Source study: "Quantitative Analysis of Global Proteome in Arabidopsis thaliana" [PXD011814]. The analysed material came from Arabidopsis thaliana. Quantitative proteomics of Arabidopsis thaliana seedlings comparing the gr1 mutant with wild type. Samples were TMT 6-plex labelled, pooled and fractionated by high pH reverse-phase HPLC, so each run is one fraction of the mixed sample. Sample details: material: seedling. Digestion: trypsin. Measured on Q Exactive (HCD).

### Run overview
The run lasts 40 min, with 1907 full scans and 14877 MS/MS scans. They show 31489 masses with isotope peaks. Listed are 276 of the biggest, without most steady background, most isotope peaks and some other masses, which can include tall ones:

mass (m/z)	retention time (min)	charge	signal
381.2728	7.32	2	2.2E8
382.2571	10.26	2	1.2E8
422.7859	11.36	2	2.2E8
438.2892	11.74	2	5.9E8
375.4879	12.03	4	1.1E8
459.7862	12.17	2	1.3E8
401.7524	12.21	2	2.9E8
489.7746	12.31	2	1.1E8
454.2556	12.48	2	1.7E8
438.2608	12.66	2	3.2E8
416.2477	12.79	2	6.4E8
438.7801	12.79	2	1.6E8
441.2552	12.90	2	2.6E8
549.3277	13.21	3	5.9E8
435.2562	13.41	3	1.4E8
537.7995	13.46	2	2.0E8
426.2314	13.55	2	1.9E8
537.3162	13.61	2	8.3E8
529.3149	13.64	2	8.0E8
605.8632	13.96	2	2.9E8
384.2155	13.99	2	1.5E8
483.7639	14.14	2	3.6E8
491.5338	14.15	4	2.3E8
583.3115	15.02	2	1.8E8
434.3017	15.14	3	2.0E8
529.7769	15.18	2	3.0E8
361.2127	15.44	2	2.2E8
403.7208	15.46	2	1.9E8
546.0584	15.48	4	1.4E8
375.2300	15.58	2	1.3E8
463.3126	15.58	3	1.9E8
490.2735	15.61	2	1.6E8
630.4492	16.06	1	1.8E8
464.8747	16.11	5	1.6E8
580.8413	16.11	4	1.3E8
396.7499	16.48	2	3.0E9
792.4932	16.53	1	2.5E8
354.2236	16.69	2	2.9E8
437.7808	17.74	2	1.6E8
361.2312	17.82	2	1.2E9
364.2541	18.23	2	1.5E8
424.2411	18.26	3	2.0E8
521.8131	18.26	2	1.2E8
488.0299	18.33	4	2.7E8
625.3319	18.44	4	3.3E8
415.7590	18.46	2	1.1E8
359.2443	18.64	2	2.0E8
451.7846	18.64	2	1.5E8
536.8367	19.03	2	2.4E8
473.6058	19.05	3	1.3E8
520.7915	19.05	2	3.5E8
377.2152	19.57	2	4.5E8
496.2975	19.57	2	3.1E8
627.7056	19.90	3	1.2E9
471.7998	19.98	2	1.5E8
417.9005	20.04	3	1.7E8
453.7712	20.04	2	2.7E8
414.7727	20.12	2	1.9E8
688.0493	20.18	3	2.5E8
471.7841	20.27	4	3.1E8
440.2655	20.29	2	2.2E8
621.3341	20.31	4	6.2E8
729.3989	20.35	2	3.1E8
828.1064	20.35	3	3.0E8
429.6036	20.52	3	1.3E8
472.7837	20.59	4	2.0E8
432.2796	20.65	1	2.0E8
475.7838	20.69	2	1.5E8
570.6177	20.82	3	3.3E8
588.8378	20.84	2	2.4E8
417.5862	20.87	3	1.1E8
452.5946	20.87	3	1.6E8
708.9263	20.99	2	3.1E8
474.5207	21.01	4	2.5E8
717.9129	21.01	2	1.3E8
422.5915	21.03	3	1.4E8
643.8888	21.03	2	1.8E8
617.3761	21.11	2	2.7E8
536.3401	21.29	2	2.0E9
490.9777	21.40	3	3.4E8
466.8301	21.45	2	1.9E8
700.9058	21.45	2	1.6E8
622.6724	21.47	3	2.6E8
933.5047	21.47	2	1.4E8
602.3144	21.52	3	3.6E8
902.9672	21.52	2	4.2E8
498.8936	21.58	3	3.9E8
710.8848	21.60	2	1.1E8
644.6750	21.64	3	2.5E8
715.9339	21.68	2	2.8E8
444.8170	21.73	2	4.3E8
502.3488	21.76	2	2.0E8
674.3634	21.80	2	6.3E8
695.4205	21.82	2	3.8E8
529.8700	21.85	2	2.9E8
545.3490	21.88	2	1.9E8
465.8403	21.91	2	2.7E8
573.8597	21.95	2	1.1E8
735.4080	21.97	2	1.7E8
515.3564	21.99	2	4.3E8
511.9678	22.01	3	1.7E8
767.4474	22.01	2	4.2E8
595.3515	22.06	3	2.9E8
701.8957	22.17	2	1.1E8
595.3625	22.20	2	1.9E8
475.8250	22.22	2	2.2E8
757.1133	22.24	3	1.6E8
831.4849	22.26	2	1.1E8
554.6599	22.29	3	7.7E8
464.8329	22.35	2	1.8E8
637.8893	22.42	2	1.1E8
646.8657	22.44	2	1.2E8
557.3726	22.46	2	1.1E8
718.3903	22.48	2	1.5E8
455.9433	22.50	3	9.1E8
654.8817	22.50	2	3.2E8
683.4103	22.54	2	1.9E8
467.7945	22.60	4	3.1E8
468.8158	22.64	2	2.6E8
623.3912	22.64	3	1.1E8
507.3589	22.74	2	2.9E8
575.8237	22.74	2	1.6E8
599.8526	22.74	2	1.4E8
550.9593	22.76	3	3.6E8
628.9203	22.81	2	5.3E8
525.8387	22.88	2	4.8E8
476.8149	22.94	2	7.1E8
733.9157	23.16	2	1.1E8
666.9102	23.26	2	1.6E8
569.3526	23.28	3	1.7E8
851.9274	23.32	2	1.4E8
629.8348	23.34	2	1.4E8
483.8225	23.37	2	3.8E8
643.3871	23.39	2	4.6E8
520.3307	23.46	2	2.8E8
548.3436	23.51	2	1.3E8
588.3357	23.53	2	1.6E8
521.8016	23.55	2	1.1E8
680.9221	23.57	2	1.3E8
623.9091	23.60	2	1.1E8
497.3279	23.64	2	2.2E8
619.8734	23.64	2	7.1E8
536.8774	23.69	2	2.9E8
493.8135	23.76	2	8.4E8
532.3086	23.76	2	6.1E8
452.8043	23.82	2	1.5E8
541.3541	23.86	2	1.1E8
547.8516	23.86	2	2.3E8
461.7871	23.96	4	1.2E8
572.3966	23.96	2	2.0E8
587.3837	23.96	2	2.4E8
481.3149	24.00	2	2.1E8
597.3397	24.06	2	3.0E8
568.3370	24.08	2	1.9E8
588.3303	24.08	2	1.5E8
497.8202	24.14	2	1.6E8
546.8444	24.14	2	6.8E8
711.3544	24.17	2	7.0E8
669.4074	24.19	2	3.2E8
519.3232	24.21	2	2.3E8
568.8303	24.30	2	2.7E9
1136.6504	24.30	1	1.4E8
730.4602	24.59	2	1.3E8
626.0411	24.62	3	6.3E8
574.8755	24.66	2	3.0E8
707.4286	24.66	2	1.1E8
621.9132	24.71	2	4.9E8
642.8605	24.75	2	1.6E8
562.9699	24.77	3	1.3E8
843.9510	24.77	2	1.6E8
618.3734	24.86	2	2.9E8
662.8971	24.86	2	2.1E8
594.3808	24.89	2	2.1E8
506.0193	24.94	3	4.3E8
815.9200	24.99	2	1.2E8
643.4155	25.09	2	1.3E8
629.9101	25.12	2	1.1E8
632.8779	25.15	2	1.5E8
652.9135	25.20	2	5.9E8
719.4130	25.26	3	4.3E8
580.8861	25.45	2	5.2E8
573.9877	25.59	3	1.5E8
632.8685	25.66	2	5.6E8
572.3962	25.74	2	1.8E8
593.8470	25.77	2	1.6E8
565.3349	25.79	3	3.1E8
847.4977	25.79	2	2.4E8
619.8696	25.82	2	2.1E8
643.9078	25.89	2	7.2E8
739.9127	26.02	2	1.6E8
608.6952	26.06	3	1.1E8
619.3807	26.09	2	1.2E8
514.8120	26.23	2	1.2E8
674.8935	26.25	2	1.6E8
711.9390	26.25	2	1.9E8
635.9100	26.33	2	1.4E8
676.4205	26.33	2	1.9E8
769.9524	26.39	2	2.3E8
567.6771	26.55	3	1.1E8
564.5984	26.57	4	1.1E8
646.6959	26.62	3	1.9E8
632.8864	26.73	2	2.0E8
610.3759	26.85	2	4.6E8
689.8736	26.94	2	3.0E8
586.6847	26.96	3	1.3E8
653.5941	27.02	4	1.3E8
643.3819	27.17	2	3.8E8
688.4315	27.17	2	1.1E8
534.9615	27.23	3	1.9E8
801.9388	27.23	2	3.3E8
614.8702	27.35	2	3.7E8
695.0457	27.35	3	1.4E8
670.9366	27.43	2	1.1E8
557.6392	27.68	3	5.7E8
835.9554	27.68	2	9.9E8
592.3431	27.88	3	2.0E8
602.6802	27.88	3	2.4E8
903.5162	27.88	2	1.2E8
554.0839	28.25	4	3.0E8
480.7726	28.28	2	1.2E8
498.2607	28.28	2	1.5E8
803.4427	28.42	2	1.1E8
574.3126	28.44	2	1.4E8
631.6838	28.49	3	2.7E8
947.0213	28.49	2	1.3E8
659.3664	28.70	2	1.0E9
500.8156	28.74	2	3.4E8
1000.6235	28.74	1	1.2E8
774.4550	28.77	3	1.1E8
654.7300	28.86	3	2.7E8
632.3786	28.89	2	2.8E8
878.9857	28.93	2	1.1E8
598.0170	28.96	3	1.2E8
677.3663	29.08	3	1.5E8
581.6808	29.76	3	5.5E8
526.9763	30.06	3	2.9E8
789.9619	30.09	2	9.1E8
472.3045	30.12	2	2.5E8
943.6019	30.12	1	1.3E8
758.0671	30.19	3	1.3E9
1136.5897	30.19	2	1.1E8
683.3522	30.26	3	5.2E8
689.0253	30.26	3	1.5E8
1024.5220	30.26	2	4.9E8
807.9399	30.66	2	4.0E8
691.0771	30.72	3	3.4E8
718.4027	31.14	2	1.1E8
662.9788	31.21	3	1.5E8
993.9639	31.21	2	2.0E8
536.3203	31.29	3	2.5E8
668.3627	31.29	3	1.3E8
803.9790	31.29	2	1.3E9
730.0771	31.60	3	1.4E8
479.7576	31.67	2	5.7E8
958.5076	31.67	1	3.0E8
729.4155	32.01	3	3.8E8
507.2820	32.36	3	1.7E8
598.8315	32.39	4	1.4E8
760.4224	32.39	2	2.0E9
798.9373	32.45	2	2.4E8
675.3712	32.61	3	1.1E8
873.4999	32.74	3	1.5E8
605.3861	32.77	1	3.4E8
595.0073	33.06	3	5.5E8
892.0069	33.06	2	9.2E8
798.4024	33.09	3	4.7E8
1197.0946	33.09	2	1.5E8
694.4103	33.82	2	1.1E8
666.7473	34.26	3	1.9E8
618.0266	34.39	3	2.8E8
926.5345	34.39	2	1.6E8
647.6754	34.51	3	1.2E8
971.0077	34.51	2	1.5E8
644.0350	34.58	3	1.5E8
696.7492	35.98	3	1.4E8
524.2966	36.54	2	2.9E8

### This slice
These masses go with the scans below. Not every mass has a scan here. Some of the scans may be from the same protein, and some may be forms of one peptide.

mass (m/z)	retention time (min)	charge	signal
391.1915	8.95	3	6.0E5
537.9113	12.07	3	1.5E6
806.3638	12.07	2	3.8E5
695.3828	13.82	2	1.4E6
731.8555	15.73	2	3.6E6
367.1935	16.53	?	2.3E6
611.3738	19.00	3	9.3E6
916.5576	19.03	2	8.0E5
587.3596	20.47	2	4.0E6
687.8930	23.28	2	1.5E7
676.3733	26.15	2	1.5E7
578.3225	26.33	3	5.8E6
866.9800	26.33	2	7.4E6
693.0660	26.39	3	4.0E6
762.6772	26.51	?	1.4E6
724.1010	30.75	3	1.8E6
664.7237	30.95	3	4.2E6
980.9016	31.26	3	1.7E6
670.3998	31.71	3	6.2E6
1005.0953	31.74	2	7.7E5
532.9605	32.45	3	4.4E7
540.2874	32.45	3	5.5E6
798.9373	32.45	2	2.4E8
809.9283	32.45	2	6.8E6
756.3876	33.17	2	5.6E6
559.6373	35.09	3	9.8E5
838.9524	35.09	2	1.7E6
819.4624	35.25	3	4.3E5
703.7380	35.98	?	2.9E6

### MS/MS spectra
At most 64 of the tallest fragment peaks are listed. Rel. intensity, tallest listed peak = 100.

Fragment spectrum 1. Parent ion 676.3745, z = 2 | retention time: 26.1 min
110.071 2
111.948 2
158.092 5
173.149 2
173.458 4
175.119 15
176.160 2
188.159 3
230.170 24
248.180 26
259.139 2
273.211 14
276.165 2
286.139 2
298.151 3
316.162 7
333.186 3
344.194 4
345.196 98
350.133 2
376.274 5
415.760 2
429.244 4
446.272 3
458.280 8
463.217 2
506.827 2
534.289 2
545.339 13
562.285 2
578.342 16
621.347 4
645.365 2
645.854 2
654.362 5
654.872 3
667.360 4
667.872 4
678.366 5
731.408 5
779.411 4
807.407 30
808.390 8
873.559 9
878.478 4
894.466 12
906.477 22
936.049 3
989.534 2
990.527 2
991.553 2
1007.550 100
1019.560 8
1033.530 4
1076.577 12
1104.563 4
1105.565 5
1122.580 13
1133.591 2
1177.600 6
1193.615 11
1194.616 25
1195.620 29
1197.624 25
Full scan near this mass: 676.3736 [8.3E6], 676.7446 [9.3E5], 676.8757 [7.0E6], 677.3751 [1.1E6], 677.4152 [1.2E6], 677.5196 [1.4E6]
Proposed peptide: [+229.1629]-N[+0.9840]LYGEVIGTR
How sure: 99%
Protein: Chlorophyll a-b binding protein CP29.2, chloroplastic (LHCB4.2, Q9XF88)
Peak annotations: 158.092 is y1-17, 175.119 is y1, 230.170 is intact tag, 259.139 is y2-17, 276.165 is y2, 286.139 is internal-GEV, 316.162 is y3-17, 333.186 is y3, 345.196 is b1, 350.133 is internal-YGE, 429.244 is y4-17, 446.272 is y4, 458.280 is b2, 463.217 is internal-LYGE, 545.339 is y5, 621.347 is b3, 678.366 is b4, 731.408 is y7, 779.411 is a5, 807.407 is b5, 878.478 is a6, 894.466 is y8, 906.477 is b6, 989.534 is y9-18, 990.527 is y9-17, 1007.550 is y9, 1019.560 is b7, 1076.577 is b8

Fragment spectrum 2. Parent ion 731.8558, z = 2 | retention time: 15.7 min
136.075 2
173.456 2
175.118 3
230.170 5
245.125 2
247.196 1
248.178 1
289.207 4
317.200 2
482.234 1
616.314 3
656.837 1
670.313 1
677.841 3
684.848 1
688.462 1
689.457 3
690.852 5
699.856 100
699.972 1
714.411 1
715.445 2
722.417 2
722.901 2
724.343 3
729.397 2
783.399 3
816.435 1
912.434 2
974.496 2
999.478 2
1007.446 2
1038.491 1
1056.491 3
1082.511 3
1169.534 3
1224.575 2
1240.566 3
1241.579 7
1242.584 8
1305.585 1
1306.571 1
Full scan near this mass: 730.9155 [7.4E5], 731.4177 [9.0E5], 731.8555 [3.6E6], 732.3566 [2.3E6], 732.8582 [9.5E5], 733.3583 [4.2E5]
Proposed peptide: [+229.1629]-SM[+15.9949]SELSTGYSR
How sure: 90%
Protein: Alkaline/neutral invertase CINV1 (CINV1, Q9LQF2)
Peak annotations: 136.075 is imm(Y), 175.118 is y1, 230.170 is intact tag, 245.125 is y2-17, 289.207 is a1, 317.200 is b1, 482.234 is y4, 616.314 is b4-64, 670.313 is y6, 699.856 is precursor-64^2+, 729.397 is b5-64, 783.399 is y7, 912.434 is y8, 974.496 is b8-64, 999.478 is y9, 1038.491 is b8, 1082.511 is y10-64

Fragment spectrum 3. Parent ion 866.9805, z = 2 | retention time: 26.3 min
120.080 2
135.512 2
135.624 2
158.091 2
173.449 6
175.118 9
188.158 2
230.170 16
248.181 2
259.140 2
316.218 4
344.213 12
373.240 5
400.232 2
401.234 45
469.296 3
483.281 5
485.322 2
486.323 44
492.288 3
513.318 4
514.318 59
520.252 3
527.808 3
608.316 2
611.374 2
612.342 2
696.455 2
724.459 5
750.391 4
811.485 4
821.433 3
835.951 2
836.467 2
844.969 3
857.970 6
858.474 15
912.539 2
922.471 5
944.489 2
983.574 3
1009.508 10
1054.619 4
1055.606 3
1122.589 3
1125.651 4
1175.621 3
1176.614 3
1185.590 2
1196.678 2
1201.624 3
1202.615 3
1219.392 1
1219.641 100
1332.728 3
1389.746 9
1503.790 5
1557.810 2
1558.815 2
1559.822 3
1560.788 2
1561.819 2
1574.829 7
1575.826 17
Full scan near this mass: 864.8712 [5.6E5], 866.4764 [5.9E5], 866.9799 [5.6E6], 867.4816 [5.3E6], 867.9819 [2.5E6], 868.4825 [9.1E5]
Proposed peptide: [+229.1629]-NGIPLSTAAAANFTR
How sure: 99%
Protein: Proteasome subunit beta type-2-B (PBD2, O24633)
Peak annotations: 120.080 is imm(F), 158.091 is y1-17, 175.118 is y1, 230.170 is intact tag, 259.140 is y2-17, 316.218 is a1, 344.213 is b1, 373.240 is a2, 401.234 is b2, 486.323 is a3, 514.318 is b3, 520.252 is y4-17, 608.316 is y5, 611.374 is b4, 724.459 is b5, 750.391 is y7, 811.485 is b6, 821.433 is y8, 857.970 is precursor-18^2+, 858.474 is precursor-17^2+, 912.539 is b7, 922.471 is y9, 983.574 is b8, 1009.508 is y10, 1054.619 is b9, 1122.589 is y11, 1125.651 is b10, 1196.678 is b11, 1201.624 is y12-18, 1202.615 is y12-17, 1219.641 is y12, 1332.728 is y13, 1389.746 is y14, 1558.815 is b14, 1559.822 is b14 isotope

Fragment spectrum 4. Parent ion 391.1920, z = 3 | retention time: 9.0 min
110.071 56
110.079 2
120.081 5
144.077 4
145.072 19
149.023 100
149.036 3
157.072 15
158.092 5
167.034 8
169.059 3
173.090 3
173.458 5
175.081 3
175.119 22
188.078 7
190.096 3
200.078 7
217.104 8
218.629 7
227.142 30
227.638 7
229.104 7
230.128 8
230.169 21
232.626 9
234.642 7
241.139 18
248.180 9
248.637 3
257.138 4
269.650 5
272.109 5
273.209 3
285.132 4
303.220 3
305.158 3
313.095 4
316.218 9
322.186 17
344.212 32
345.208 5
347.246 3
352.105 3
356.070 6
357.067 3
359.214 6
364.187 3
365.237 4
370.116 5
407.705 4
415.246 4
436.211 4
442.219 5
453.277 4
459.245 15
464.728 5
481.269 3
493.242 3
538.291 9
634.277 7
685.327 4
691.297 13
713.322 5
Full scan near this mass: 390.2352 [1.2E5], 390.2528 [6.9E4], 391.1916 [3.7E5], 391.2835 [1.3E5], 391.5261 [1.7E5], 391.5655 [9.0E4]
Proposed peptide: unidentified

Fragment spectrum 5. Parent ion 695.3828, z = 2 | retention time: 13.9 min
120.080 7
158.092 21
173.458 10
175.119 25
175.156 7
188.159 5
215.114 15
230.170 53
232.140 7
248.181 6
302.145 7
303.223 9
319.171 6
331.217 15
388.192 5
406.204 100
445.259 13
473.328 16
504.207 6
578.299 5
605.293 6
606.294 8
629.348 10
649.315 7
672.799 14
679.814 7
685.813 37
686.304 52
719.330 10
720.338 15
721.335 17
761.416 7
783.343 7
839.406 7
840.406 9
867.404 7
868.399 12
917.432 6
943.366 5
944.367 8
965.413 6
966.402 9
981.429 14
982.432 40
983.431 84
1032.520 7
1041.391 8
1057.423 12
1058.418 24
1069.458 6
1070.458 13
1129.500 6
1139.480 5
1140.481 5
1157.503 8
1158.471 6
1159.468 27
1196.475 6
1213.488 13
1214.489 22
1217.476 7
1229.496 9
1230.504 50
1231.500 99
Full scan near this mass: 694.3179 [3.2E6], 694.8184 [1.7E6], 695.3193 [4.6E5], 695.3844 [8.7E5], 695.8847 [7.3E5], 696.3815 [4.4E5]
Proposed peptide: [+229.1629]-QGVDC[+57.0215]QPK[+229.1629]
How sure: 90%
Protein: phosphoribosylaminoimidazole carboxylase (At2g37690, O80937)
Peak annotations: 230.170 is intact tag, 473.328 is y2, 629.348 is b4, 761.416 is y4, 917.432 is b6
Likely interfering peptide: [+229.1629]-TNC[+57.0215]NFDSSGR (2+), giving 175.119 is y1, 232.140 is y2, 319.171 is y3, 406.204 is y4, 445.259 is b2, 605.293 is b3, 719.330 is b4, 981.429 is b6

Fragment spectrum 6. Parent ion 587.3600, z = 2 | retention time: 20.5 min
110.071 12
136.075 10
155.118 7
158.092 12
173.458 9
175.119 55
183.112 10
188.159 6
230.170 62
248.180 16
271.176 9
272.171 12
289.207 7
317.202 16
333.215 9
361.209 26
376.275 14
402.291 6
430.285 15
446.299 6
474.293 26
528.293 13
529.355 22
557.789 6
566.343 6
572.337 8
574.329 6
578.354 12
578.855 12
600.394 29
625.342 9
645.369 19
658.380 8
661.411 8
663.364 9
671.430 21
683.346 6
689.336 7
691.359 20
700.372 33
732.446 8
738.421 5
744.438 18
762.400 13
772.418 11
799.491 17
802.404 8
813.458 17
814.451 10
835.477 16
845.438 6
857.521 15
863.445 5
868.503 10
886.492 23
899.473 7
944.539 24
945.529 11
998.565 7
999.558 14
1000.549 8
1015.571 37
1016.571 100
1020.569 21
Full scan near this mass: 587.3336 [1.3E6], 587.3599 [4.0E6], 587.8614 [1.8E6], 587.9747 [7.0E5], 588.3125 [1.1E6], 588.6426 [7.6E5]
Proposed peptide: [+229.1629]-SLVAAQSLR
How sure: 99%
Protein: Histone-lysine N-methyltransferase ASHR2 (ASHR2, Q9ZUM9)
Peak annotations: 158.092 is y1-17, 175.119 is y1, 230.170 is intact tag, 271.176 is y2-17, 289.207 is a1, 317.202 is b1, 402.291 is a2, 430.285 is b2, 529.355 is b3, 574.329 is y5, 578.354 is precursor-18^2+, 578.855 is precursor-17^2+, 600.394 is b4, 645.369 is y6, 671.430 is b5, 744.438 is y7, 799.491 is b6, 857.521 is y8, 868.503 is b7-18

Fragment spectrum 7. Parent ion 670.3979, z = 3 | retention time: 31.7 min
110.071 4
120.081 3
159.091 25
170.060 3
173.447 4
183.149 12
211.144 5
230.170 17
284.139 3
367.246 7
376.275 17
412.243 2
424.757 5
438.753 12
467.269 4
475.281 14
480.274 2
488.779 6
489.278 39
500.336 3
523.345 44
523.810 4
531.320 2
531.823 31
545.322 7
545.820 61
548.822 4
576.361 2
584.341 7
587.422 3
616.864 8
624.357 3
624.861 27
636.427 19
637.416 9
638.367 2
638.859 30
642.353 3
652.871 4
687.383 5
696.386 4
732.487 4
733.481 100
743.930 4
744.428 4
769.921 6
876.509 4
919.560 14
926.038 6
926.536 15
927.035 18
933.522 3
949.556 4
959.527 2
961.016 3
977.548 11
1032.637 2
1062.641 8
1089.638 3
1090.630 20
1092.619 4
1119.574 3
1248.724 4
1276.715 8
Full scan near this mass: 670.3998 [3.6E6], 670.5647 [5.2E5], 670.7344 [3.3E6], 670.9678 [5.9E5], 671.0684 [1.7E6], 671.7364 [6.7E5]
Proposed peptide: [+229.1629]-K[+229.1629]C[+57.0215]ETLWPIFK[+229.1629]
How sure: 99%
Protein: hypothetical protein (At4g21110, A0A384L3G1)
Peak annotations: 120.081 is imm(F), 159.091 is imm(W), 183.149 is internal-PI-28, 211.144 is internal-PI, 230.170 is intact tag, 284.139 is internal-WP, 367.246 is y4^2+, 376.275 is y1, 438.753 is b3^2+, 480.274 is b4-18^2+, 489.278 is b4^2+, 523.345 is y2, 545.820 is b5^2+, 587.422 is b1, 636.427 is y3, 638.859 is b6^2+, 687.383 is b7^2+, 733.481 is y4, 743.930 is b8^2+, 744.428 is b8^2+ isotope, 876.509 is b3, 919.560 is y5, 949.556 is a4, 959.527 is b4-18, 977.548 is b4, 1032.637 is y6, 1062.641 is a5, 1090.630 is b5, 1248.724 is a6, 1276.715 is b6

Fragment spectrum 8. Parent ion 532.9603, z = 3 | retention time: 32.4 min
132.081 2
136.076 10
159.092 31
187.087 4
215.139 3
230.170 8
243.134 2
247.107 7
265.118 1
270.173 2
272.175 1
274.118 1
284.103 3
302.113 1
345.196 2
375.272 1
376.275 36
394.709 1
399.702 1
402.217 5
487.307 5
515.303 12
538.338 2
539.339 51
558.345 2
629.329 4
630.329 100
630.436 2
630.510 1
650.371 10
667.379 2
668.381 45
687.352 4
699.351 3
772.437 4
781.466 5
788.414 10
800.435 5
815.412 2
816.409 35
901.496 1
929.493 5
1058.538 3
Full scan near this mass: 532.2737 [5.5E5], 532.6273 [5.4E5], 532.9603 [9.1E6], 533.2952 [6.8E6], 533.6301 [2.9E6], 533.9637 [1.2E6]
Proposed peptide: [+229.1629]-DGIDWLEYK[+229.1629]
How sure: 99%
Protein: Ferredoxin--NADP reductase, leaf isozyme 1, chloroplastic (LFNR1, Q9FKW6)
Peak annotations: 136.076 is imm(Y), 159.092 is imm(W), 215.139 is internal-LE-28, 230.170 is intact tag, 243.134 is internal-LE, 270.173 is y2^2+, 274.118 is internal-DW-28, 302.113 is internal-DW, 345.196 is b1, 376.275 is y1, 402.217 is b2, 487.307 is a3, 515.303 is b3, 539.339 is y2, 630.329 is b4, 650.371 is y3-18, 668.381 is y3, 781.466 is y4, 788.414 is a5, 816.409 is b5, 901.496 is a6, 929.493 is b6, 1058.538 is b7

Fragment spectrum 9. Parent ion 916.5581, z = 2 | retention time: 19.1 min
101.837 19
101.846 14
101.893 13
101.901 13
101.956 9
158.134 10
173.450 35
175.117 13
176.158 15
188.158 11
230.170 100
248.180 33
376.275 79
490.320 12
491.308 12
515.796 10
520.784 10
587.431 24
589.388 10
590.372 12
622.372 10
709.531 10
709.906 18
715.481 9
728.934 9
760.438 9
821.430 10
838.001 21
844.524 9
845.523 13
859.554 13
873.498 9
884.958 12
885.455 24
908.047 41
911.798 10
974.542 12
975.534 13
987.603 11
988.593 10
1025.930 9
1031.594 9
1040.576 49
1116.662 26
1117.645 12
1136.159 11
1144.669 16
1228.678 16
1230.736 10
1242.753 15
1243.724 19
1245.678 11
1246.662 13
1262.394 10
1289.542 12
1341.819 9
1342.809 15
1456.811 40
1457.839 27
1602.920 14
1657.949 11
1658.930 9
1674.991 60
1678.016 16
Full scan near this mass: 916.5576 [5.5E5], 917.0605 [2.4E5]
Proposed peptide: [+229.1629]-K[+229.1629]QEEGIVVN[+0.9840]K[+229.1629]
How sure: 40%
Protein: Ferredoxin--NADP reductase, leaf isozyme 1, chloroplastic (LFNR1, Q9FKW6), if the peptide is right
Peak annotations: 230.170 is intact tag, 376.275 is y1, 491.308 is y2, 515.796 is b5^2+, 587.431 is b1, 590.372 is y3, 715.481 is b2, 728.934 is b9^2+, 844.524 is b3, 859.554 is y6, 908.047 is precursor-17^2+, 988.593 is y7, 1117.645 is y8, 1228.678 is y9-17, 1242.753 is b7, 1245.678 is y9, 1341.819 is b8

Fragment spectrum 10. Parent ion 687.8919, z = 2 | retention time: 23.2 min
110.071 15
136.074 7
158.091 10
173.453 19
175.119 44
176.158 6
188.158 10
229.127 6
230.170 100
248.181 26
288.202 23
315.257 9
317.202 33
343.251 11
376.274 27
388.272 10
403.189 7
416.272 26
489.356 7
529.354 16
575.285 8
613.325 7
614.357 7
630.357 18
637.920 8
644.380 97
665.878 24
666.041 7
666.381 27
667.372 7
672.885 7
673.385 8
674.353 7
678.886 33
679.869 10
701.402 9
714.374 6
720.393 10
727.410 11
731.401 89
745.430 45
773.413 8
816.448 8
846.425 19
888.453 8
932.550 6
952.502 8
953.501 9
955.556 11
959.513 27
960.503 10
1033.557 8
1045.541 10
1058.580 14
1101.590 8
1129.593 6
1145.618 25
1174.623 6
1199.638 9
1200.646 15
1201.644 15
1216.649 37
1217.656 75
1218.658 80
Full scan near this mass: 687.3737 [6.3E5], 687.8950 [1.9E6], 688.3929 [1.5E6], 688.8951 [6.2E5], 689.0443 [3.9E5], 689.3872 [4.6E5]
Proposed peptide: [+229.1629]-SVLDTPLSSAR
How sure: 99%
Protein: Alkaline/neutral invertase CINV1 (CINV1, Q9LQF2)
Peak annotations: 158.091 is y1-17, 175.119 is y1, 229.127 is y2-17, 230.170 is intact tag, 317.202 is b1, 388.272 is a2, 403.189 is y4-17, 416.272 is b2, 529.354 is b3, 613.325 is y6-17, 630.357 is y6, 644.380 is b4, 678.886 is precursor-18^2+, 714.374 is y7-17, 727.410 is b5-18, 731.401 is y7, 745.430 is b5, 846.425 is y8, 955.556 is b7, 959.513 is y9, 1058.580 is y10, 1200.646 is b10, 1201.644 is b10 isotope

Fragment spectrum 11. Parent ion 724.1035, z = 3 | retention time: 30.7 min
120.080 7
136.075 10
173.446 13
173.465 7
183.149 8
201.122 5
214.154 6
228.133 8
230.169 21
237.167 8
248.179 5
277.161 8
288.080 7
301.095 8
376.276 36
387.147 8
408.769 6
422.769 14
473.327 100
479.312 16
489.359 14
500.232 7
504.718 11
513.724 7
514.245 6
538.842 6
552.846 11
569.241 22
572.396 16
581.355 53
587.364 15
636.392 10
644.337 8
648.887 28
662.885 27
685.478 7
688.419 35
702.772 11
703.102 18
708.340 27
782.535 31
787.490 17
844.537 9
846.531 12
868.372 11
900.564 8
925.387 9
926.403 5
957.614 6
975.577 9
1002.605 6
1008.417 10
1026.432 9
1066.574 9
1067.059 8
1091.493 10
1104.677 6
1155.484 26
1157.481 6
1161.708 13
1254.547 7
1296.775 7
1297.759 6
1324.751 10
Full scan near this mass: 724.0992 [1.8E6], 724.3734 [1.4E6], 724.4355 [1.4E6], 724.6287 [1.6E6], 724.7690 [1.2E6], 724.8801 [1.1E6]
Proposed peptide: [+229.1629]-K[+229.1629]AGELFGYPLM[+15.9949]IK[+229.1629]
How sure: 99%
Protein: phosphoribosylaminoimidazole carboxylase (At2g37690, O80937)
Peak annotations: 120.080 is imm(F), 136.075 is imm(Y), 230.169 is intact tag, 376.276 is y1, 422.769 is b4^2+, 479.312 is b5^2+, 489.359 is y2, 552.846 is b6^2+, 572.396 is y3-64, 581.355 is b7^2+, 636.392 is y3, 662.885 is b8^2+, 685.478 is y4-64, 702.772 is precursor-64^3+, 703.102 is precursor-64^3+ isotope, 782.535 is y5-64, 844.537 is b4, 846.531 is y5, 957.614 is b5, 1104.677 is b6, 1161.708 is b7, 1296.775 is a8, 1324.751 is b8

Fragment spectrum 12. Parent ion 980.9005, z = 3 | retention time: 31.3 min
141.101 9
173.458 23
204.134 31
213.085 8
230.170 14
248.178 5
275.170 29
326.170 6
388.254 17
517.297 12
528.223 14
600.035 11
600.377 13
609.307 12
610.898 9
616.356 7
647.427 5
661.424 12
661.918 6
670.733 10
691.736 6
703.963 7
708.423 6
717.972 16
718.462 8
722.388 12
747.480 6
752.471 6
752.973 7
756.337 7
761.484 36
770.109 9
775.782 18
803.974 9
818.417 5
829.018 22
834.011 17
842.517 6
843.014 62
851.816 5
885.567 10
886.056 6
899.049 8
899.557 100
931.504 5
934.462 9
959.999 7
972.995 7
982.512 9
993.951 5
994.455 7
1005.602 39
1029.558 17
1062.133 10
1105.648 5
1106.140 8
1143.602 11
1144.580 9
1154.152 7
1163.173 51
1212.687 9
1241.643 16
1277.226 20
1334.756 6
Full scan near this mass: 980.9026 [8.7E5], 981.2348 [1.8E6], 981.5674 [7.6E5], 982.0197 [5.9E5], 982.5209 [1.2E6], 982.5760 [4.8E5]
Proposed peptide: no peptide assigned

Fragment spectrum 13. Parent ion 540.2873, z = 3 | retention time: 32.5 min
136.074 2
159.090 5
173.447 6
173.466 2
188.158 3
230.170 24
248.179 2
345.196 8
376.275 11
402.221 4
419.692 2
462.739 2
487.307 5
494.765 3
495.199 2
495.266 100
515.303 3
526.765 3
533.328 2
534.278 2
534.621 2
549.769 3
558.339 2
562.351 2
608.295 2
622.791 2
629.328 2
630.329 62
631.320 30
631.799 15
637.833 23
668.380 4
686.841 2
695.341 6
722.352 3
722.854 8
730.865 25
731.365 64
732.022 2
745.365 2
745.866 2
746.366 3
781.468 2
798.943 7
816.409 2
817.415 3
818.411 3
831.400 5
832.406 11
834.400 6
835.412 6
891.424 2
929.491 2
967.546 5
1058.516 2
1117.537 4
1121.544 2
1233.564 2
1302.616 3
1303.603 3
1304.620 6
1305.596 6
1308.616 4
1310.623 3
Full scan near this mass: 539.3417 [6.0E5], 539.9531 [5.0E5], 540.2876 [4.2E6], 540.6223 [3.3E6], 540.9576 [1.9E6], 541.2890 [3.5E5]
Against scan 8, this peptide measures about 21.98 Da heavier. The peaks in common include that scan's b1, b2, b3, b4, b5, b6 and y1.
Proposed peptide: [+229.1629]-DGIDWLEYK[+229.1629] + a sodium ion in place of a proton (+21.982 Da) (site open)
How sure: 90%
Protein: Ferredoxin--NADP reductase, leaf isozyme 1, chloroplastic (LFNR1, Q9FKW6)
Peak annotations: 136.074 is imm(Y), 159.090 is imm(W), 230.170 is intact tag, 345.196 is b1, 376.275 is y1, 402.221 is b2, 487.307 is a3, 495.266 is y5^2+, 515.303 is b3, 630.329 is b4, 637.833 is y8^2+, 816.409 is b5, 929.491 is b6

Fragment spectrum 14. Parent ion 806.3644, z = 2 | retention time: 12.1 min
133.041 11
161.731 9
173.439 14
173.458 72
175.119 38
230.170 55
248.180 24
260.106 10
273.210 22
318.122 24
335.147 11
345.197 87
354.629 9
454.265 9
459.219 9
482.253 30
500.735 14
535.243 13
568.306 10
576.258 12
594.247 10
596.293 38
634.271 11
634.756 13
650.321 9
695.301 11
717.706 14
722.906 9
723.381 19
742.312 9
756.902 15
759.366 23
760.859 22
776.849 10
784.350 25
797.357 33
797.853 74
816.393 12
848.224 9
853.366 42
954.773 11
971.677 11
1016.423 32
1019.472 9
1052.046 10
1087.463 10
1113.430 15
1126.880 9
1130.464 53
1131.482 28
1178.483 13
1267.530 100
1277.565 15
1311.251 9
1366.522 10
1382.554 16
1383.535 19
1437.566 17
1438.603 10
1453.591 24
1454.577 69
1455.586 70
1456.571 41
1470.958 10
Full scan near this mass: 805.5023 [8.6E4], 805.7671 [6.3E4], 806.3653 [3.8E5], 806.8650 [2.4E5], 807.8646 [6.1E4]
Proposed peptide: [+229.1629]-DHNYGTTC[+57.0215]VC[+57.0215]R
How sure: 99%
Protein: hypothetical protein (At4g21110, A0A384L3G1)
Peak annotations: 133.041 is imm(C(cam)), 175.119 is y1, 230.170 is intact tag, 260.106 is internal-C[+57.0215]V, 318.122 is y2-17, 335.147 is y2, 345.197 is b1, 454.265 is a2, 459.219 is b6^2+, 482.253 is b2, 500.735 is b7-18^2+, 568.306 is a3, 594.247 is y4, 596.293 is b3, 634.271 is y10^2+, 695.301 is y5, 759.366 is b4, 797.357 is precursor-18^2+, 797.853 is precursor-17^2+, 816.393 is b5, 853.366 is y7, 1016.423 is y8, 1113.430 is y9-17, 1130.464 is y9, 1267.530 is y10, 1277.565 is b9

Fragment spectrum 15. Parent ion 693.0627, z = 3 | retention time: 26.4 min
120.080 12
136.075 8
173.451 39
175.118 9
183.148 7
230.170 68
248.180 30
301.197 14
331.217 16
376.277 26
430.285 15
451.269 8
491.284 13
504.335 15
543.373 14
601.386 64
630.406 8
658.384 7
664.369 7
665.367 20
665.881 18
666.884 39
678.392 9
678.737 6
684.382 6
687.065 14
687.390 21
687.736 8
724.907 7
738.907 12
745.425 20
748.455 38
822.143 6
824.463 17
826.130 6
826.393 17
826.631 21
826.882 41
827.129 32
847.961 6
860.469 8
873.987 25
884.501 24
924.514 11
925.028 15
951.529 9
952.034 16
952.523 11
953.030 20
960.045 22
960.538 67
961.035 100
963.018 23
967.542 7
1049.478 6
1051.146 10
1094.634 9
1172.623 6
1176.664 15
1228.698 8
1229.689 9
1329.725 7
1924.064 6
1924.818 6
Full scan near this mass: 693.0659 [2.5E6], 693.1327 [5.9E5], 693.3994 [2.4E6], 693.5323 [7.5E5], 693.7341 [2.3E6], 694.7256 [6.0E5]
Proposed peptide: [+229.1629]-TVISDRPLW[+31.9898]FPGAK[+229.1629]
How sure: 90%
Protein: Chlorophyll a-b binding protein CP29.2, chloroplastic (LHCB4.2, Q9XF88)
Peak annotations: 120.080 is imm(F), 230.170 is intact tag, 301.197 is y4^2+, 331.217 is b1, 376.277 is y1, 430.285 is b2, 451.269 is b6^2+, 491.284 is b7-17^2+, 504.335 is y3, 543.373 is b3, 601.386 is y4, 630.406 is b4, 658.384 is y9-17^2+, 665.367 is b9^2+, 666.884 is y9^2+, 687.065 is precursor-18^3+, 687.390 is precursor-17^3+, 738.907 is b10^2+, 745.425 is b5, 748.455 is y5, 824.463 is y12^2+, 873.987 is y13^2+, 884.501 is b6-17, 1094.634 is b8-17, 1176.664 is y8, 1329.725 is b9

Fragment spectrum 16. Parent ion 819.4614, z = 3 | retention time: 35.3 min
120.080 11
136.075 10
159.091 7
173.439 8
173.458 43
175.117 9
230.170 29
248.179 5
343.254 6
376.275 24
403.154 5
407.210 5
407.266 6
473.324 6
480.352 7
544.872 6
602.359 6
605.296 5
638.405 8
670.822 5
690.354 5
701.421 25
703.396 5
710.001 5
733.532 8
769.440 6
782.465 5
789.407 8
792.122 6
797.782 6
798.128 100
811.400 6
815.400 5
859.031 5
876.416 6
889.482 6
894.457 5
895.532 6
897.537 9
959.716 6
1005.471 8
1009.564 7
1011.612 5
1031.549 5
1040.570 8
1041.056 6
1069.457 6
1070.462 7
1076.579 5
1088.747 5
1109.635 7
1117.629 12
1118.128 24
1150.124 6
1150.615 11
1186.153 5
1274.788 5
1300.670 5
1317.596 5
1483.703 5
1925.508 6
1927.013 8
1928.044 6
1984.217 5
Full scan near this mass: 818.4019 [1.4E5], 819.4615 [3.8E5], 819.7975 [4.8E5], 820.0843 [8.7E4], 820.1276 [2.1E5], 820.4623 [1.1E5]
Proposed peptide: [+229.1629]-M[+15.9949]AEYAEELWELLK[+229.1629]K[+229.1629]
How sure: 99%
Protein: Ferredoxin--NADP reductase, leaf isozyme 1, chloroplastic (LFNR1, Q9FKW6)
Peak annotations: 136.075 is imm(Y), 159.091 is imm(W), 230.170 is intact tag, 376.275 is y1, 480.352 is y4^2+, 544.872 is y5^2+, 733.532 is y2, 798.128 is precursor-64^3+, 811.400 is b5, 859.031 is y10^2+, 959.716 is y4, 1005.471 is b7-64, 1040.570 is y13^2+, 1041.056 is b13^2+, 1069.457 is b7, 1070.462 is b7 isotope, 1088.747 is y5

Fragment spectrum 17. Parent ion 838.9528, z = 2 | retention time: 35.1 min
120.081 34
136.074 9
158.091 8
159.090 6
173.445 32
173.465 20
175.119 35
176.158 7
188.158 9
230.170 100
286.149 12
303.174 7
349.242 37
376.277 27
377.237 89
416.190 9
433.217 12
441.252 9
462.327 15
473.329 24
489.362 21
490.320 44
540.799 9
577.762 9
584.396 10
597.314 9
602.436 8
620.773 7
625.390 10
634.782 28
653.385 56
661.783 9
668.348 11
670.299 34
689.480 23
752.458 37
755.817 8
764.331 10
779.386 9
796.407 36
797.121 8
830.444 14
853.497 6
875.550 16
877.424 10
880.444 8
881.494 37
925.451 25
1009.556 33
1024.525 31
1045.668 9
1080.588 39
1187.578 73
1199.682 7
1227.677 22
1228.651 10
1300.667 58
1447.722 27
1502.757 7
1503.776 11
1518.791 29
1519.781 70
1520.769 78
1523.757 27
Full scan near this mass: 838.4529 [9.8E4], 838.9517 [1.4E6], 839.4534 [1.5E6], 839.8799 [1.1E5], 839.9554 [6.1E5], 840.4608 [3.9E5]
Proposed peptide: [+229.1629]-FIYVEQAFFQR
How sure: 99%
Protein: Probable alpha-mannosidase At5g13980 (At5g13980, Q8LPJ3)
Peak annotations: 120.081 is imm(F), 136.074 is imm(Y), 158.091 is y1-17, 175.119 is y1, 230.170 is intact tag, 286.149 is y2-17, 303.174 is y2, 349.242 is a1, 377.237 is b1, 433.217 is y3-17, 462.327 is a2, 490.320 is b2, 597.314 is y4, 625.390 is a3, 653.385 is b3, 668.348 is y5, 752.458 is b4, 779.386 is y6-17, 796.407 is y6, 830.444 is precursor-17^2+, 853.497 is a5, 881.494 is b5, 925.451 is y7, 1009.556 is b6, 1024.525 is y8, 1080.588 is b7, 1187.578 is y9, 1227.677 is b8, 1300.667 is y10

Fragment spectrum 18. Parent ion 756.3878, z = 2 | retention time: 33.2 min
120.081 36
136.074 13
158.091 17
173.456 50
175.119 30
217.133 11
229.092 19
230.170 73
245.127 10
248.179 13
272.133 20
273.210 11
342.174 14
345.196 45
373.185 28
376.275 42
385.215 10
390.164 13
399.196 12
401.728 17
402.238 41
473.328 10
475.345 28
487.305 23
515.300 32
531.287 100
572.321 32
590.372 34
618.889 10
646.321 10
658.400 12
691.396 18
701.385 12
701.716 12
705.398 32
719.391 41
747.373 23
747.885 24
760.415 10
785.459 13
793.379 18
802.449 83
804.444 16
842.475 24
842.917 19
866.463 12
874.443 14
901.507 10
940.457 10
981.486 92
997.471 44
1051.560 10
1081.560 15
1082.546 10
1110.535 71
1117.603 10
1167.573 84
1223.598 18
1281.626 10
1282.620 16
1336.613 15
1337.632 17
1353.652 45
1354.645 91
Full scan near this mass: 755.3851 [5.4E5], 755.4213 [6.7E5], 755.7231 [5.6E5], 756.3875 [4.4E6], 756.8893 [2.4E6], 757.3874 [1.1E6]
Proposed peptide: [+229.1629]-DGLGFFDELGGR
How sure: 99%
Protein: T24P13.14 (Q9LQX6)
Peak annotations: 120.081 is imm(F), 158.091 is y1-17, 175.119 is y1, 230.170 is intact tag, 272.133 is y3-17, 345.196 is b1, 385.215 is y4-17, 487.305 is a3, 515.300 is b3, 531.287 is y5, 572.321 is b4, 646.321 is y6, 691.396 is a5, 701.385 is b5-18, 719.391 is b5, 747.373 is precursor-18^2+, 747.885 is precursor-17^2+, 793.379 is y7, 866.463 is b6, 940.457 is y8, 981.486 is b7, 997.471 is y9, 1110.535 is b8, 1167.573 is y11, 1223.598 is b9, 1337.632 is b11

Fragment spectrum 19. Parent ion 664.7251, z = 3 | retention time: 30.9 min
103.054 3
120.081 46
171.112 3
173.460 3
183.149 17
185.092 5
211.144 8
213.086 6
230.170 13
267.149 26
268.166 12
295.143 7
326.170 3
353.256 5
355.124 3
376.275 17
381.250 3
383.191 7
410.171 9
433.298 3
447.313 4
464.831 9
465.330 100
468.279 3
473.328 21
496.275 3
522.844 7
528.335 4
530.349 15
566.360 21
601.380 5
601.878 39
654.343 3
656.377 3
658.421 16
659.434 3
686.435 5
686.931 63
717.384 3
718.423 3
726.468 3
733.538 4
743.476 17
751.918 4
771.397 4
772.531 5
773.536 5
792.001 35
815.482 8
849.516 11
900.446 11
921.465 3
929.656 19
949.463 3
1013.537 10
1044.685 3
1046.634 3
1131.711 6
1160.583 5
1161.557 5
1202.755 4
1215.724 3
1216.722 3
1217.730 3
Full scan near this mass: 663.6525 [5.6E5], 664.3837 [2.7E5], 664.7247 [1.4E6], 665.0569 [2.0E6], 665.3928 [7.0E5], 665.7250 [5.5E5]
Proposed peptide: FFDPLGLASDPVK[+229.1629]K[+229.1629]
How sure: 99%
Protein: Chlorophyll a-b binding protein CP29.2, chloroplastic (LHCB4.2, Q9XF88)
Peak annotations: 120.081 is imm(F), 171.112 is internal-LG, 183.149 is internal-PL-28, 185.092 is internal-DP-28, 211.144 is internal-PL, 213.086 is internal-DP, 230.170 is intact tag, 267.149 is a2, 268.166 is internal-PLG, 295.143 is b2, 326.170 is internal-DPL, 376.275 is y1, 381.250 is internal-PLGL, 383.191 is internal-DPLG, 410.171 is b3, 465.330 is y4^2+, 522.844 is y5^2+, 528.335 is y11^3+, 566.360 is y6^2+, 601.878 is y7^2+, 658.421 is y8^2+, 686.931 is y9^2+, 733.538 is y2, 743.476 is y10^2+, 792.001 is y11^2+, 849.516 is y12^2+, 929.656 is y4, 1044.685 is y5, 1131.711 is y6, 1202.755 is y7

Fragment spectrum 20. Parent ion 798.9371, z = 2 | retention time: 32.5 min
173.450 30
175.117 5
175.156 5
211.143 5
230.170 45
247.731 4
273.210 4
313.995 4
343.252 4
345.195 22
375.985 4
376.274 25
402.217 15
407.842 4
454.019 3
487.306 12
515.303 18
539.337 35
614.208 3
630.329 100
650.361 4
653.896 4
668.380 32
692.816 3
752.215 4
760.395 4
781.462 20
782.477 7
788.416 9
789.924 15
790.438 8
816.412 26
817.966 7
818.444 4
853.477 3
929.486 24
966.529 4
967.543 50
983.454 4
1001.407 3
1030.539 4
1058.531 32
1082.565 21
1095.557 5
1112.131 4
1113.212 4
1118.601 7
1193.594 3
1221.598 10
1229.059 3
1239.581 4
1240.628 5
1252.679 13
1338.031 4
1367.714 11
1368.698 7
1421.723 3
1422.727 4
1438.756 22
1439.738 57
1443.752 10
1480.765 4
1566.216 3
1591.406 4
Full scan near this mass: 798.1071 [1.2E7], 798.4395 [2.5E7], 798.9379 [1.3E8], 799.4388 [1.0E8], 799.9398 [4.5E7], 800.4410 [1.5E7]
The same neutral mass as scan 8, at another charge and at about the same time. Shared peaks include scan 8's b4, b5, b6, b7, y1, y2, y3 and y4.
Proposed peptide: [+229.1629]-DGIDWLEYK[+229.1629]
How sure: 99%
Protein: Ferredoxin--NADP reductase, leaf isozyme 1, chloroplastic (LFNR1, Q9FKW6)
Peak annotations: 230.170 is intact tag, 345.195 is b1, 376.274 is y1, 402.217 is b2, 487.306 is a3, 515.303 is b3, 539.337 is y2, 630.329 is b4, 650.361 is y3-18, 668.380 is y3, 781.462 is y4, 788.416 is a5, 789.924 is precursor-18^2+, 816.412 is b5, 929.486 is b6, 967.543 is y5, 1030.539 is a7, 1058.531 is b7, 1082.565 is y6, 1193.594 is a8, 1221.598 is b8, 1252.679 is y8

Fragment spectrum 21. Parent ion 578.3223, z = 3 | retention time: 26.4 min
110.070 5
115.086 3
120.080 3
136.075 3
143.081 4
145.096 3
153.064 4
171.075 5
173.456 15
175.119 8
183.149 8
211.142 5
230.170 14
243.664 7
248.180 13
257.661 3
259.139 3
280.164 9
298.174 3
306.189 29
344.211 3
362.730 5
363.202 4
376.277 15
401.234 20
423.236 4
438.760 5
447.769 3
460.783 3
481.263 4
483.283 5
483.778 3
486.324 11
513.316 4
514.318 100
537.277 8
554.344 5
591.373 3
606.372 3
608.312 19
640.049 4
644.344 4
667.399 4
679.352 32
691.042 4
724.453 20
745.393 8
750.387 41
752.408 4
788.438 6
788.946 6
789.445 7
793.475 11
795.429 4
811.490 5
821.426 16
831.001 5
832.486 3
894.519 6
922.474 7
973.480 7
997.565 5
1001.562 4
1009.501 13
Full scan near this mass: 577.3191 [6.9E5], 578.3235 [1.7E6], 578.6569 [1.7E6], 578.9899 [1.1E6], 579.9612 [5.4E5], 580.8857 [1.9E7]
Same neutral mass as scan 3, at another charge and at about the same time. Shared peaks include scan 3's b5, b6, y1, y5, y7, y8, y9 and y10.
Proposed peptide: [+229.1629]-NGIPLSTAAAANFTR
How sure: 99%
Protein: Proteasome subunit beta type-2-B (PBD2, O24633)
Peak annotations: 115.086 is internal-AA-28, 120.080 is imm(F), 143.081 is internal-AA, 175.119 is y1, 183.149 is internal-IP-28, 211.142 is internal-IP, 230.170 is intact tag, 259.139 is y2-17, 280.164 is internal-PLS-18, 298.174 is internal-PLS, 344.211 is b1, 401.234 is b2, 423.236 is y3, 486.324 is a3, 514.318 is b3, 537.277 is y4, 608.312 is y5, 679.352 is y6, 724.453 is b5, 750.387 is y7, 793.475 is b6-18, 811.490 is b6, 821.426 is y8, 894.519 is b7-18, 922.474 is y9, 1009.501 is y10

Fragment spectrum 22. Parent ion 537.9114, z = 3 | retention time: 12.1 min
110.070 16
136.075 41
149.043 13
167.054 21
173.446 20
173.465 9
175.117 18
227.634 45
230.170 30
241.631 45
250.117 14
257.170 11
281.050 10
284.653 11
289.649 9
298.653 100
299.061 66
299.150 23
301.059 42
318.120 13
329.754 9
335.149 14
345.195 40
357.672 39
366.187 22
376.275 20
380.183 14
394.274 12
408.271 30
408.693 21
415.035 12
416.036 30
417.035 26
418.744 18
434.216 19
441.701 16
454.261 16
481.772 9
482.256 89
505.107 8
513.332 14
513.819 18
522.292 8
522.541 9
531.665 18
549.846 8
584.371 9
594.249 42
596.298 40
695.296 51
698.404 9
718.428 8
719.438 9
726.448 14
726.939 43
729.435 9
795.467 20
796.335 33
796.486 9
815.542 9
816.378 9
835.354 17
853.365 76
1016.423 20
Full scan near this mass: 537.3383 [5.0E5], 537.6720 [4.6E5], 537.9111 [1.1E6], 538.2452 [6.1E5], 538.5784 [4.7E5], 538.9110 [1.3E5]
The same neutral mass as scan 14, in a different charge state and at about the same time. The peaks in common include that scan's b3, b5, y1, y2, y4, y5, y7 and y8.
Proposed peptide: [+229.1629]-DHNYGTTC[+57.0215]VC[+57.0215]R
How sure: 99%
Protein: hypothetical protein (At4g21110, A0A384L3G1)
Peak annotations: 110.070 is imm(H), 136.075 is imm(Y), 175.117 is y1, 230.170 is intact tag, 241.631 is b2^2+, 289.649 is b3-18^2+, 298.653 is b3^2+, 318.120 is y2-17, 335.149 is y2, 345.195 is b1, 380.183 is b4^2+, 408.693 is b5^2+, 434.216 is y3, 454.261 is a2, 482.256 is b2, 594.249 is y4, 596.298 is b3, 695.296 is y5, 796.335 is y6, 816.378 is b5, 835.354 is y7-18, 853.365 is y7, 1016.423 is y8

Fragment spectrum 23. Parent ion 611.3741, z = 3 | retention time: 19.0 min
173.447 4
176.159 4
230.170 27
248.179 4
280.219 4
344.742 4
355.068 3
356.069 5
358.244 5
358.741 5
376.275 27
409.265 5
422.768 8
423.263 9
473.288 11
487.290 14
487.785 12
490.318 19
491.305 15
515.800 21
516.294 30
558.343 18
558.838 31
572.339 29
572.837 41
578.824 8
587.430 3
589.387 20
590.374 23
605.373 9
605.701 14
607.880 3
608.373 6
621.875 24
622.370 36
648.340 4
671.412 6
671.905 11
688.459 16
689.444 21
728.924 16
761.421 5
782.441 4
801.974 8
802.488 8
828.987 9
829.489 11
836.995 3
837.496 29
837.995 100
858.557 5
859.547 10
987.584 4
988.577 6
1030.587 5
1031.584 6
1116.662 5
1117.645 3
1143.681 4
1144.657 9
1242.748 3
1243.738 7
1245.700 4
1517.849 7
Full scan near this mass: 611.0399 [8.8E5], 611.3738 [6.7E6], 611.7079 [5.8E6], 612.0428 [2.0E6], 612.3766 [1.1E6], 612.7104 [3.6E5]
Proposed peptide: [+229.1629]-K[+229.1629]QEEGIVVN[+0.9840]K[+229.1629]
How sure: 55%
Could also be: [+229.1629]-K[+229.1629]Q[+0.9840]EEGIVVNK[+229.1629] - 5%
Positional isomers that this scan does not fully resolve.
Protein: Ferredoxin--NADP reductase, leaf isozyme 1, chloroplastic (LFNR1, Q9FKW6), if the peptide is right
Peak annotations under the best match: 230.170 is intact tag, 358.244 is b2^2+, 376.275 is y1, 422.768 is b3^2+, 487.290 is b4^2+, 491.305 is y2, 515.800 is b5^2+, 572.339 is b6^2+, 572.837 is b6^2+ isotope, 587.430 is b1, 590.374 is y3, 605.373 is precursor-18^3+, 605.701 is precursor-17^3+, 621.875 is b7^2+, 671.412 is b8^2+, 689.444 is y4, 728.924 is b9^2+, 859.547 is y6, 988.577 is y7, 1030.587 is b5, 1031.584 is b5 isotope, 1117.645 is y8, 1143.681 is b6, 1242.748 is b7, 1245.700 is y9

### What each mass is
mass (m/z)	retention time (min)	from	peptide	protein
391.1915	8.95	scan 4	not assigned	-
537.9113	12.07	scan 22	[+229.1629]-DHNYGTTC[+57.0215]VC[+57.0215]R	hypothetical protein (A0A384L3G1)
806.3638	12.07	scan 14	[+229.1629]-DHNYGTTC[+57.0215]VC[+57.0215]R	hypothetical protein (A0A384L3G1)
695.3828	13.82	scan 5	[+229.1629]-QGVDC[+57.0215]QPK[+229.1629]	phosphoribosylaminoimidazole carboxylase (O80937)
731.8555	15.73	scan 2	[+229.1629]-SM[+15.9949]SELSTGYSR	CINV1
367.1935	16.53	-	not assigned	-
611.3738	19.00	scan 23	[+229.1629]-K[+229.1629]QEEGIVVN[+0.9840]K[+229.1629] (uncertain)	LFNR1, if the peptide is right
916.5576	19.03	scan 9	[+229.1629]-K[+229.1629]QEEGIVVN[+0.9840]K[+229.1629] (only a guess)	LFNR1, if the peptide is right
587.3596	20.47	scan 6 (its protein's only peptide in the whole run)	[+229.1629]-SLVAAQSLR	ASHR2 (rests on one peptide)
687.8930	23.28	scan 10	[+229.1629]-SVLDTPLSSAR	CINV1
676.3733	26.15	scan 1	[+229.1629]-N[+0.9840]LYGEVIGTR	LHCB4.2
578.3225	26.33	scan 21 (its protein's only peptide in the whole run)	[+229.1629]-NGIPLSTAAAANFTR	PBD2 (rests on one peptide)
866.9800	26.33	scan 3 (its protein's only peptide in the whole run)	[+229.1629]-NGIPLSTAAAANFTR	PBD2 (rests on one peptide)
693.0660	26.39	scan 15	[+229.1629]-TVISDRPLW[+31.9898]FPGAK[+229.1629]	LHCB4.2
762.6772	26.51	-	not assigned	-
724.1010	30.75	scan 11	[+229.1629]-K[+229.1629]AGELFGYPLM[+15.9949]IK[+229.1629]	phosphoribosylaminoimidazole carboxylase (O80937)
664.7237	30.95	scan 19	FFDPLGLASDPVK[+229.1629]K[+229.1629]	LHCB4.2
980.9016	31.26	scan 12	not assigned	-
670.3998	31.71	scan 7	[+229.1629]-K[+229.1629]C[+57.0215]ETLWPIFK[+229.1629]	hypothetical protein (A0A384L3G1)
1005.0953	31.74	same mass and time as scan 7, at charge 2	[+229.1629]-K[+229.1629]C[+57.0215]ETLWPIFK[+229.1629]	hypothetical protein (A0A384L3G1)
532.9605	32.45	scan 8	[+229.1629]-DGIDWLEYK[+229.1629]	LFNR1
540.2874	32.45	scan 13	[+229.1629]-DGIDWLEYK[+229.1629] with a sodium ion in place of a proton (+21.982 Da) (unlocalised)	LFNR1
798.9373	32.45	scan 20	[+229.1629]-DGIDWLEYK[+229.1629]	LFNR1
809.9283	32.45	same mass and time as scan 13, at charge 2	[+229.1629]-DGIDWLEYK[+229.1629] + a sodium ion in place of a proton (+21.982 Da) (site open)	LFNR1
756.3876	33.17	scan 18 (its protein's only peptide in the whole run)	[+229.1629]-DGLGFFDELGGR	T24P13.14 (Q9LQX6) (rests on one peptide)
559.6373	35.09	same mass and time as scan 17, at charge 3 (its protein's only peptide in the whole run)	[+229.1629]-FIYVEQAFFQR	At5g13980 (rests on one peptide)
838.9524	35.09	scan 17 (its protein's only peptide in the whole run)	[+229.1629]-FIYVEQAFFQR	At5g13980 (rests on one peptide)
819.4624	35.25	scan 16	[+229.1629]-M[+15.9949]AEYAEELWELLK[+229.1629]K[+229.1629]	LFNR1
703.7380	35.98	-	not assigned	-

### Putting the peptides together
- Scans 1, 15 and 19: 3 peptides of Chlorophyll a-b binding protein CP29.2, chloroplastic (LHCB4.2, Q9XF88). These scans cover residues 47-60, 101-110 and 219-232 of its 287 residues.
- Scans 2 and 10: 2 peptides of Alkaline/neutral invertase CINV1 (CINV1, Q9LQF2). These scans cover residues 44-54 and 66-76 of its 551 residues.
- Scans 5 and 11: 2 peptides of phosphoribosylaminoimidazole carboxylase (At2g37690, O80937). These scans cover residues 173-180 and 218-230 of its 645 residues.
- Scans 7, 14 and 22: 2 peptides of hypothetical protein (At4g21110, A0A384L3G1). These scans cover residues 42-51 and 110-120 of its 145 residues.
- Scans 8, 13, 16 and 20: 2 peptides of Ferredoxin--NADP reductase, leaf isozyme 1, chloroplastic (LFNR1, Q9FKW6). These scans cover residues 297-310 and 338-346 of its 360 residues. Scans 9 and 23 may belong here too.